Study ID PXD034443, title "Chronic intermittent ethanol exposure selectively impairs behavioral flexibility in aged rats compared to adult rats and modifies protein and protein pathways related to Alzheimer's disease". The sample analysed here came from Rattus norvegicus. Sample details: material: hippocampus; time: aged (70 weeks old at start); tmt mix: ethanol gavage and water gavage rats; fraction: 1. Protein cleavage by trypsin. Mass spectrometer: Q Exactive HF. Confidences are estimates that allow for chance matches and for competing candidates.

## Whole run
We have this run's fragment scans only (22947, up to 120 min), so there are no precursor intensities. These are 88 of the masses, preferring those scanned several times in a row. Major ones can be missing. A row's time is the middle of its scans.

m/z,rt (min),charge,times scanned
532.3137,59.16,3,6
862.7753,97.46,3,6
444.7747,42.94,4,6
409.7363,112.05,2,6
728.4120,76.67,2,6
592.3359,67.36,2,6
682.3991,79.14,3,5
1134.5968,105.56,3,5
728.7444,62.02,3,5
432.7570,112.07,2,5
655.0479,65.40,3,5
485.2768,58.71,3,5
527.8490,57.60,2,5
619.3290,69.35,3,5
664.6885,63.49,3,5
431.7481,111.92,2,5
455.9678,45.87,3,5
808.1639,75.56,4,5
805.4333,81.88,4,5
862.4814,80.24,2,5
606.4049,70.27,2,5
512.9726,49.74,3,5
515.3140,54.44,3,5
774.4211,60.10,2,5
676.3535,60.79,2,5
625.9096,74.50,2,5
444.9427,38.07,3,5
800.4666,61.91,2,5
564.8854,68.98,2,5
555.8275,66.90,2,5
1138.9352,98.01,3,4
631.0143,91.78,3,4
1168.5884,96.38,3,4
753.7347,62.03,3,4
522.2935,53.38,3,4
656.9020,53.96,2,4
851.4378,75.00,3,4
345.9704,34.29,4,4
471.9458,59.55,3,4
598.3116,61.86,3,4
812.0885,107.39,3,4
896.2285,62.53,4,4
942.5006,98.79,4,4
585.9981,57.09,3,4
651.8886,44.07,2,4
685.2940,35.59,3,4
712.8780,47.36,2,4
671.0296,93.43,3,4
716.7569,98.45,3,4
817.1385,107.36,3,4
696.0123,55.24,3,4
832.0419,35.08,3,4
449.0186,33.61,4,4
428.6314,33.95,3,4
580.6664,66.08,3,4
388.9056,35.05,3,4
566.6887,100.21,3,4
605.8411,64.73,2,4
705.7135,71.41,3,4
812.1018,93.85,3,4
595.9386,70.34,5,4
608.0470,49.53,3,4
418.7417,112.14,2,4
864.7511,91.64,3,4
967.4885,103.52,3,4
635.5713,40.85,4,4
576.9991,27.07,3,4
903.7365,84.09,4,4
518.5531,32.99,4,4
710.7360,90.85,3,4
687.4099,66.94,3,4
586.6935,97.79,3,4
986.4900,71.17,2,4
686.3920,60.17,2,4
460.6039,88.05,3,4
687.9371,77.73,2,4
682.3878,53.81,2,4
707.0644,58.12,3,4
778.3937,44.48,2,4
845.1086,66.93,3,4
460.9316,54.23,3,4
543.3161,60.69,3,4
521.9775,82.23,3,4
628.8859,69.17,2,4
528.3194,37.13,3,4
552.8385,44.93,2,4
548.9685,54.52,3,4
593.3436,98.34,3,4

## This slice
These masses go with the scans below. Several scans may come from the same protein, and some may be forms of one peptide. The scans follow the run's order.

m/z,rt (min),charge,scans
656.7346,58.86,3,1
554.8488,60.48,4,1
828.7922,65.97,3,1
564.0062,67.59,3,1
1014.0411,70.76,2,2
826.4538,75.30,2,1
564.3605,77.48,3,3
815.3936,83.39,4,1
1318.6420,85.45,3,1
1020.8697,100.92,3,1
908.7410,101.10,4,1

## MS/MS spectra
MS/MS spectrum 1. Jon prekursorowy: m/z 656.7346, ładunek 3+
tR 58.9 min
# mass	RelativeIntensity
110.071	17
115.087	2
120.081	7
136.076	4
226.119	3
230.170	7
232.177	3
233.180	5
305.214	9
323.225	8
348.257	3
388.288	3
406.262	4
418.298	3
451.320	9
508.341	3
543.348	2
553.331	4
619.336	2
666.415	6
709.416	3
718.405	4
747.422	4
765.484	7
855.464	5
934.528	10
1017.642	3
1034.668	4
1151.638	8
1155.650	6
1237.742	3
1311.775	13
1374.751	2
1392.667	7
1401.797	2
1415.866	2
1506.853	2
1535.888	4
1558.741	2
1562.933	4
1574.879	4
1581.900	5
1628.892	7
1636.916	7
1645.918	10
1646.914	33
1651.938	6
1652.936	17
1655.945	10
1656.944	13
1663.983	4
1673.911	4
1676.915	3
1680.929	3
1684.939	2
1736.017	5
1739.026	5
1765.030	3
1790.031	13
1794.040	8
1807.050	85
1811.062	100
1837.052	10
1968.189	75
Peptide: (+304.21)-TFLVLRPQSNGK(+304.21)
Match confidence: highly likely
Alternatives: none
Protein: Mevalonate kinase (Mvk, P17256)
Marked peaks: prec at 1968.189; y6 at 934.528; whole tag at 305.214; y1 at 451.320; Imm-F at 120.081; b4 at 765.484; b3 at 666.415; b1 at 406.262; b6 at 1034.668; b2 at 553.331; y11 at 1562.933; y4 at 709.416; y2 at 508.341; b6-NH3 at 1017.642; y10 at 1415.866

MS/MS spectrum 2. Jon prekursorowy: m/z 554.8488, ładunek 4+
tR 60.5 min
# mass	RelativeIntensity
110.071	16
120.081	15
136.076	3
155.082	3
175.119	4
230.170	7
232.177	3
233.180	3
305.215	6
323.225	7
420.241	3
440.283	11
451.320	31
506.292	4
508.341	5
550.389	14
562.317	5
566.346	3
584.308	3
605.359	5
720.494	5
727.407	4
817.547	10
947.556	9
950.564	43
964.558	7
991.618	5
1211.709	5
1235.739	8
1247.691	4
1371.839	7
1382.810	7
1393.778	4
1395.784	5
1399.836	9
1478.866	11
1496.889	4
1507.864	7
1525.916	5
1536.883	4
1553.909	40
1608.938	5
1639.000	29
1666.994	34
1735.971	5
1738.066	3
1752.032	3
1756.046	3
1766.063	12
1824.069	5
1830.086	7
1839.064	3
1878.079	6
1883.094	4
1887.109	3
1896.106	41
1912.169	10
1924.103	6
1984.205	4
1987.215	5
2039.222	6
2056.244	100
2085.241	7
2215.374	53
Peptide: (+304.21)-K(+304.21)DRPFFPGLVK(+304.21)
Match confidence: highly likely
Alternatives: none
Protein: Nucleoside diphosphate kinase B (Nme2, P19804)
Marked peaks: b8 at 1553.909; b9 at 1666.994; y1 at 451.320; a9 at 1639.000; Imm-F at 120.081; y2 at 550.389; b10 at 1766.063; b7-H2O at 1478.866; y5 at 817.547; b6 at 1399.836; b5-NH3 at 1235.739; a6 at 1371.839; b6-NH3 at 1382.810; whole tag at 305.215; y4 at 720.494; b3-NH3 at 991.618; a8 at 1525.916; b8-NH3 at 1536.883; b7 at 1496.889; a10 at 1738.066

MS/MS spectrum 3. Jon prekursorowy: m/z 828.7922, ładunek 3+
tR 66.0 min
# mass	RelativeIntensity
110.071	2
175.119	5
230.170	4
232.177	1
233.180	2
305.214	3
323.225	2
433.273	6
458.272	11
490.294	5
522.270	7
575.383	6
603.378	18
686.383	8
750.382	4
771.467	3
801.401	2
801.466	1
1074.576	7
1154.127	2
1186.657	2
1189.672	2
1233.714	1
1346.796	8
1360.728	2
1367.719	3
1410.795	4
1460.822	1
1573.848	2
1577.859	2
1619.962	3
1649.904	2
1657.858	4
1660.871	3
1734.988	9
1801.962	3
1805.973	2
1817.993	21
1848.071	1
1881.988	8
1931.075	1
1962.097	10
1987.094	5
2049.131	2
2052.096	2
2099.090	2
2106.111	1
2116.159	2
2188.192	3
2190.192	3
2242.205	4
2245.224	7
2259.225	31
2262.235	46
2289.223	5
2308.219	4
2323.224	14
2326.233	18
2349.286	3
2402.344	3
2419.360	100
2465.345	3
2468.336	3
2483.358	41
Peptide: (+304.21)-QGLPATSDIK(+304.21)DIDSLM(+15.99)R
Match confidence: almost certain
Alternatives: none
Protein: Phospholipid-transporting ATPase (Atp8a1, A6JDA0)
Marked peaks: y14-CH4SO at 1817.993; b3 at 603.378; y4-CH4SO at 458.272; b11 at 1734.988; y9-CH4SO at 1346.796; y6-CH4SO at 686.383; y14 at 1881.988; b8 at 1074.576; y4 at 522.270; b1 at 433.273; a3 at 575.383; b2 at 490.294; y1 at 175.119; y9 at 1410.795; y6 at 750.382; whole tag at 305.214; b10 at 1619.962; b5 at 771.467; y12-CH4SO at 1649.904; y16 at 2052.096; y15-CH4SO at 1931.075; b12 at 1848.071; y8-CH4SO at 1233.714

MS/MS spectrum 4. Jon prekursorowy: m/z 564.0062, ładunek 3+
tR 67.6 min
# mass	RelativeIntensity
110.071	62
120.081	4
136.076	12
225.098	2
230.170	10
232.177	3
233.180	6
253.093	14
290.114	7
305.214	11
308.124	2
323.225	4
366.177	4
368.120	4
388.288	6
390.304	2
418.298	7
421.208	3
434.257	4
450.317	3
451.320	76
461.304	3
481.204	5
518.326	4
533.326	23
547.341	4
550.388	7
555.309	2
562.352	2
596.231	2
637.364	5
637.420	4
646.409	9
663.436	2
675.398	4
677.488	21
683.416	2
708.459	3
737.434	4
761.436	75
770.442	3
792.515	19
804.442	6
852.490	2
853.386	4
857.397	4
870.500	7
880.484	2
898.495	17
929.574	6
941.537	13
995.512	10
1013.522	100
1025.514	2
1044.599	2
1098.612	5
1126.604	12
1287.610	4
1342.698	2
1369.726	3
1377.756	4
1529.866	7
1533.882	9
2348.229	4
Peptide: (+304.21)-IDLDHDLIK(+304.21)
Match confidence: almost certain
Alternatives: none
Protein: E3 ubiquitin/ISG15 ligase TRIM25 (Trim25, Q6P7B3)
Marked peaks: b6 at 1013.522; y1 at 451.320; b4 at 761.436; Imm-H at 110.071; b2 at 533.326; y3 at 677.488; y4 at 792.515; b5 at 898.495; int. DH at 253.093; b7 at 1126.604; whole tag at 305.214; b6-H2O at 995.512; b3 at 646.409; b1 at 418.298; a5 at 870.500; y5 at 929.574; a7 at 1098.612; int. DLDH at 481.204; int. DHD at 368.120; int. LDH at 366.177; b5-H2O at 880.484; y6 at 1044.599; a1 at 390.304; int. DH-CO at 225.098

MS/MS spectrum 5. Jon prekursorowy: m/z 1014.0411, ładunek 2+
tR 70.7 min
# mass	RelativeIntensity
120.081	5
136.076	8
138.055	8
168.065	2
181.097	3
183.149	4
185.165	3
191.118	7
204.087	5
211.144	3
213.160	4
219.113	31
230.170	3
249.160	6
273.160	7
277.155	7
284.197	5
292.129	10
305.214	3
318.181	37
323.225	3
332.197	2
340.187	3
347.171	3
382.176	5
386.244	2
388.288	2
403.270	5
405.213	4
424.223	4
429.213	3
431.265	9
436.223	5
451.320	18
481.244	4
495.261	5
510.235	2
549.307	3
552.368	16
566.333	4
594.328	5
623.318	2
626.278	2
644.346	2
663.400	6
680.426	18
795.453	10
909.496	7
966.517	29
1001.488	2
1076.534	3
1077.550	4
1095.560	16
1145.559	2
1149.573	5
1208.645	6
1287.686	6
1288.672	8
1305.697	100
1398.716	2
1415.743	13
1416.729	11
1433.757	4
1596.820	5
Peptide: FAVLYQPLEGNDQTK(+304.21)
Match confidence: almost certain
Alternatives: none
Protein: Receptor-type tyrosine-protein phosphatase zeta (Ptprz1, Q62656)
Marked peaks: y9 at 1305.697; b3 at 318.181; b2 at 219.113; y6 at 966.517; y3 at 680.426; y1 at 451.320; y2 at 552.368; y7 at 1095.560; y10-H2O at 1415.743; y10-NH3 at 1416.729; int. YQ at 292.129; y4 at 795.453; b4 at 431.265; Imm-Y at 136.076; y9-NH3 at 1288.672; a2 at 191.118; y5 at 909.496; int. LY at 277.155; y3-NH3 at 663.400; int. LY-CO at 249.160; y9-H2O at 1287.686; y8 at 1208.645; a4 at 403.270; y11 at 1596.820; Imm-F at 120.081; int. AVL at 284.197; b5 at 594.328; int. LYQ at 405.213; int. VL at 213.160; y10 at 1433.757; a5 at 566.333; y7-H2O at 1077.550; int. PL-CO at 183.149; int. PLE at 340.187; int. PL at 211.144; int. VL-CO at 185.165; whole tag at 305.214; int. PLEGND at 626.278; y9-H2O++ at 644.346

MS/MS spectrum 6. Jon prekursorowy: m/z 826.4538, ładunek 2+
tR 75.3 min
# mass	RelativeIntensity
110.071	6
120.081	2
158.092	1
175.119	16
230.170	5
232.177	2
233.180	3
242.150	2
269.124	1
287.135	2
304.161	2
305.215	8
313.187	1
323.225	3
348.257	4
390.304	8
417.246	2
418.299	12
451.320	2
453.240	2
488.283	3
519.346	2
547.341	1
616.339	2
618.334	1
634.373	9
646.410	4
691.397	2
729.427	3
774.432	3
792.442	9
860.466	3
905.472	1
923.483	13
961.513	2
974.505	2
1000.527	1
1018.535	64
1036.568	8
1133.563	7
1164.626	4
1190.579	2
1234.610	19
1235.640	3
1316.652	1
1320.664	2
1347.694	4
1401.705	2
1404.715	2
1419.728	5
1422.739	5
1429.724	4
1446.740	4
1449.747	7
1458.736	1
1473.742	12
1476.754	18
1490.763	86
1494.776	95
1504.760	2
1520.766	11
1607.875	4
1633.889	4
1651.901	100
Peptide: (+304.21)-ITDGTMLQAIER
Match confidence: almost certain
Alternatives: none
Protein: Coatomer subunit gamma (Copg2, A0ABK0L4I3)
Marked peaks: prec at 1651.901; y9 at 1018.535; y11 at 1234.610; y1 at 175.119; b6 at 923.483; b1 at 418.299; b5 at 792.442; b3 at 634.373; whole tag at 305.215; b7 at 1036.568; a1 at 390.304; y10 at 1133.563; b8 at 1164.626; y4 at 488.283; b5-H2O at 774.432; y7 at 860.466; y6 at 729.427; b2 at 519.346; y2-NH3 at 287.135; y5 at 616.339; y8 at 961.513; y3 at 417.246; y2 at 304.161; b4 at 691.397; int. LQA at 313.187; y1-NH3 at 158.092; b6-H2O at 905.472; y9-H2O at 1000.527

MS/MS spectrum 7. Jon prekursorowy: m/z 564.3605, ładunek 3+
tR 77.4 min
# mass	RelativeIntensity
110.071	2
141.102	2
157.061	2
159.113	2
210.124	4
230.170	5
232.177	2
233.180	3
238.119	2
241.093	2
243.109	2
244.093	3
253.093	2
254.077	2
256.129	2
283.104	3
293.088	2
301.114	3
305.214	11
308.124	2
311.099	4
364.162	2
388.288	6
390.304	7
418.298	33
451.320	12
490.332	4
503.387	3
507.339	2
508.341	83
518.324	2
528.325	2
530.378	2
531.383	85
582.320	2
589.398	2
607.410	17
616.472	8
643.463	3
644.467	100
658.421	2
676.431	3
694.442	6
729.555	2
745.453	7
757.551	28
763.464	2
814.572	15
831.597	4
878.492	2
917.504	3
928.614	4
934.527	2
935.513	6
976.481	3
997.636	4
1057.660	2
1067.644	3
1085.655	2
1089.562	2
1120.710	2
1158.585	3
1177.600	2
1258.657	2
Peptide: (+304.21)-ILIIGNS(-18.01)SVGK(+304.21)
Match confidence: about even
Alternatives: (+304.21)-LLIIGNS(-18.01)SVGK(+304.21) (less likely); (+304.21)-LLLIGNS(-18.01)SVGK(+304.21) (less likely); (+304.21)-ILIIGNSS(-18.01)VGK(+304.21) (less likely)
Protein: Ras-related protein Rab-3A (Rab3a, P63012) (or a close relative)
Marked peaks (top candidate): b3 at 644.467; b2 at 531.383; y2 at 508.341; b1 at 418.298; b4 at 757.551; y3 at 607.410; b5 at 814.572; y1 at 451.320; whole tag at 305.214; a3 at 616.472; a1 at 390.304; y5-H2O at 745.453; y4 at 694.442; b7 at 997.636; b6 at 928.614; y2-H2O at 490.332; b8-NH3 at 1067.644; a2 at 503.387; y4-H2O at 676.431; y7-NH3 at 917.504; y5 at 763.464; int. S(-18.01)SV at 256.129; a4 at 729.555; int. S(-18.01)S at 157.061; y3-H2O at 589.398; y7 at 934.527; int. GNS(-18.01) at 241.093; int. S(-18.01)SV-H2O at 238.119

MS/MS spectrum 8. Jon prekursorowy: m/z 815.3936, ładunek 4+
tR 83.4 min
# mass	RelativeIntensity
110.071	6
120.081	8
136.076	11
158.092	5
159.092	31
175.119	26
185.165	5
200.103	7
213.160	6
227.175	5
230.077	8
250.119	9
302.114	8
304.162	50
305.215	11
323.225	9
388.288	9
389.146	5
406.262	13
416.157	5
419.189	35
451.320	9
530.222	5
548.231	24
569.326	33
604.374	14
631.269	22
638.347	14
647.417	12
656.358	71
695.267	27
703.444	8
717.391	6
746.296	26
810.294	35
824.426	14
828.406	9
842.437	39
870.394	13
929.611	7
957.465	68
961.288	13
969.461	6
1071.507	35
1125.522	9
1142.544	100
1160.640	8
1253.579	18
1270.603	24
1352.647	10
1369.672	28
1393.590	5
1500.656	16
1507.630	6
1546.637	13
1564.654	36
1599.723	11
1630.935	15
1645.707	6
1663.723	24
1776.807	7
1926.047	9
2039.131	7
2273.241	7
Peptide: (+304.21)-TYSWDNAQVLLVGNK(+304.21)C(+47.98)DM(+15.99)EDER
Match confidence: highly likely
Alternatives: none
Protein: Ras-related protein Rab-3A (Rab3a, P63012)
Marked peaks: b7 at 1142.544; b3 at 656.358; b5 at 957.465; y2 at 304.162; b4 at 842.437; y10 at 1564.654; y3 at 419.189; y6 at 810.294; b6 at 1071.507; b2 at 569.326; Imm-W at 159.092; b9 at 1369.672; y5 at 695.267; y1 at 175.119; y6-CH4SO at 746.296; b8 at 1270.603; y4 at 548.231; y11 at 1663.723; y5-CH4SO at 631.269; b8-NH3 at 1253.579; y10-CH4SO at 1500.656; b4-H2O at 824.426; b3-H2O at 638.347; int. GNK(+304.21) at 604.374; b1 at 406.262; y7 at 961.288; y10-H2O at 1546.637; whole tag at 305.215; y11-CH4SO at 1599.723; Imm-Y at 136.076; b9-NH3 at 1352.647; b7-NH3 at 1125.522; int. VGNK(+304.21) at 703.444; int. DN at 230.077; int. WD at 302.114; int. AQ at 200.103; y12 at 1776.807; int. VL at 213.160; y11-H2O at 1645.707; y9 at 1507.630; y1-NH3 at 158.092; y4-H2O at 530.222; int. LL at 227.175; y8 at 1393.590; int. SWD at 389.146; int. WDN at 416.157; int. VL-CO at 185.165

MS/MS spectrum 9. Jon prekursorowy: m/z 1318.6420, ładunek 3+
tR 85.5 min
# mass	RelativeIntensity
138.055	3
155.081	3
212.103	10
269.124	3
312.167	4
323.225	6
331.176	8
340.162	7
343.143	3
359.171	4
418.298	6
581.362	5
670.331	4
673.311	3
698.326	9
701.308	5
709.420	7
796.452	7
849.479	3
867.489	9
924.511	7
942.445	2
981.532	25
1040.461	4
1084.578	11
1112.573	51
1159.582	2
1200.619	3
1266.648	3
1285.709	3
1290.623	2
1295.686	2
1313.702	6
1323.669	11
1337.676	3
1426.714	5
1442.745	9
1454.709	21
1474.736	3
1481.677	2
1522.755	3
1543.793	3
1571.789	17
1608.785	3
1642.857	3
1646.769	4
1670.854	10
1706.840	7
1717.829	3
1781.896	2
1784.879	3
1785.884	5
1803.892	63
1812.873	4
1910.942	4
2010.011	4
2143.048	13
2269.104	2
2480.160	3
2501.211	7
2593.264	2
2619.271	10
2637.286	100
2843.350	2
Peptide: unknown

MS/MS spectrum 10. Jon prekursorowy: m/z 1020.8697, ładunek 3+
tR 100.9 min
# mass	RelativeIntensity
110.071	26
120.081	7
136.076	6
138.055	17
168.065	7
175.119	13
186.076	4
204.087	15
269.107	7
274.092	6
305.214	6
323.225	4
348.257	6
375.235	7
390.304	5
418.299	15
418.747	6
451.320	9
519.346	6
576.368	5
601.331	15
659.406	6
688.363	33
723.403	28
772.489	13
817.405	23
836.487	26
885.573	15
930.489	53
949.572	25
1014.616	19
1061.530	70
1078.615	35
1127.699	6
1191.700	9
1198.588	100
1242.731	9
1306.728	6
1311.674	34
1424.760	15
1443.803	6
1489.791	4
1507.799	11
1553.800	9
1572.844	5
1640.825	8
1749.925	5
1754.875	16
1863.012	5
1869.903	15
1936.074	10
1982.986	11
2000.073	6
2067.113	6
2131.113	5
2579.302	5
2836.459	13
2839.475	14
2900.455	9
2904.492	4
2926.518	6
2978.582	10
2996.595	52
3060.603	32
Peptide: (+304.21)-ITGM(+15.99)LLEIDNSELLHMLESPESLR
Match confidence: almost certain
Alternatives: none
Protein: Polyadenylate-binding protein 1 (Pabpc1, Q9EPH8)
Marked peaks: y10 at 1198.588; y9 at 1061.530; y8 at 930.489; b7 at 1078.615; y11 at 1311.674; y6 at 688.363; prec at 3060.603; b4 at 723.403; b5 at 836.487; Imm-H at 110.071; b6 at 949.572; y7 at 817.405; b7-CH4SO at 1014.616; y15 at 1754.875; y16 at 1869.903; b1 at 418.299; y5 at 601.331; b6-CH4SO at 885.573; y12 at 1424.760; b5-CH4SO at 772.489; y1 at 175.119; b11 at 1507.799; y17 at 1982.986; b15-CH4SO at 1936.074; b8 at 1191.700; b9-CH4SO at 1242.731; y13 at 1553.800; y14 at 1640.825; y3 at 375.235; int. HM at 269.107; whole tag at 305.214; b4-CH4SO at 659.406; b9 at 1306.728; b2 at 519.346; b8-CH4SO at 1127.699; b15 at 2000.073; b11-CH4SO at 1443.803; b16-CH4SO at 2067.113; y23-CH4SO at 2579.302; b3 at 576.368; a1 at 390.304; b16 at 2131.113; b13 at 1749.925; b14 at 1863.012; b12-CH4SO at 1572.844; b11-H2O at 1489.791

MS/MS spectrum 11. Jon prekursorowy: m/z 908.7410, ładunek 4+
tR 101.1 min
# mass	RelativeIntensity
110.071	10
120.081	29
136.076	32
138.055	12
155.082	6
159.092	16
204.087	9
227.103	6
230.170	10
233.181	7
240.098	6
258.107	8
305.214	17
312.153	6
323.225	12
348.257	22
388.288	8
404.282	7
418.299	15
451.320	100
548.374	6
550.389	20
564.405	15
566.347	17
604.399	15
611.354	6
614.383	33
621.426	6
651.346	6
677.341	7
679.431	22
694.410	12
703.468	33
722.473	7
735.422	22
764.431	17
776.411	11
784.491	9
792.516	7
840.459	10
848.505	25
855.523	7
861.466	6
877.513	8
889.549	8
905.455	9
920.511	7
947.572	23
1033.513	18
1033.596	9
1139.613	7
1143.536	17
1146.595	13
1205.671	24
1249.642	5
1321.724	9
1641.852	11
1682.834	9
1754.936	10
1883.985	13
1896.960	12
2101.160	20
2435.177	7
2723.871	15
Peptide: (+304.21)-QDEVEQLQASVPPDSVPSLQSMGLLLDK(+304.21)
Match confidence: highly likely
Alternatives: none
Protein: Pre-B-cell leukemia transcription factor-interacting protein 1 (Pbxip1, A2VD12)
Marked peaks: y1 at 451.320; y3 at 679.431; y17 at 2101.160; b6 at 1033.513; y2 at 566.347; whole tag at 305.214; b7 at 1146.595; b4 at 776.411; b5 at 905.455; b3 at 677.341; y4 at 792.516

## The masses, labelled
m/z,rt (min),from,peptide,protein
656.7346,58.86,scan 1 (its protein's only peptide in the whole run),(+304.21)-TFLVLRPQSNGK(+304.21),Mvk (rests on one peptide)
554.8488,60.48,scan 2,(+304.21)-K(+304.21)DRPFFPGLVK(+304.21),Nme2
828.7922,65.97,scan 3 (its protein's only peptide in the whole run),(+304.21)-QGLPATSDIK(+304.21)DIDSLM(+15.99)R,Atp8a1 (rests on one peptide)
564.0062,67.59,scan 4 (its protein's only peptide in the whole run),(+304.21)-IDLDHDLIK(+304.21),Trim25 (rests on one peptide)
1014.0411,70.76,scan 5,FAVLYQPLEGNDQTK(+304.21),Ptprz1
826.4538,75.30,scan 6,(+304.21)-ITDGTMLQAIER,Copg2
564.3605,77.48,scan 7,(+304.21)-ILIIGNS(-18.01)SVGK(+304.21) (site uncertain),Rab3a (or a close relative)
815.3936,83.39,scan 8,(+304.21)-TYSWDNAQVLLVGNK(+304.21)C(+47.98)DM(+15.99)EDER,Rab3a
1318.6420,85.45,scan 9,no label,-
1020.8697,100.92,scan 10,(+304.21)-ITGM(+15.99)LLEIDNSELLHMLESPESLR,Pabpc1
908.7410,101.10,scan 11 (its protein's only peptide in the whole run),(+304.21)-QDEVEQLQASVPPDSVPSLQSMGLLLDK(+304.21),Pbxip1 (rests on one peptide)

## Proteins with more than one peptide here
- Scans 7 and 8: 2 peptides of Ras-related protein Rab-3A (Rab3a, P63012). These scans cover residues 25-35 and 122-143 of its 220 residues. 1 of the peptides could also come from a close relative.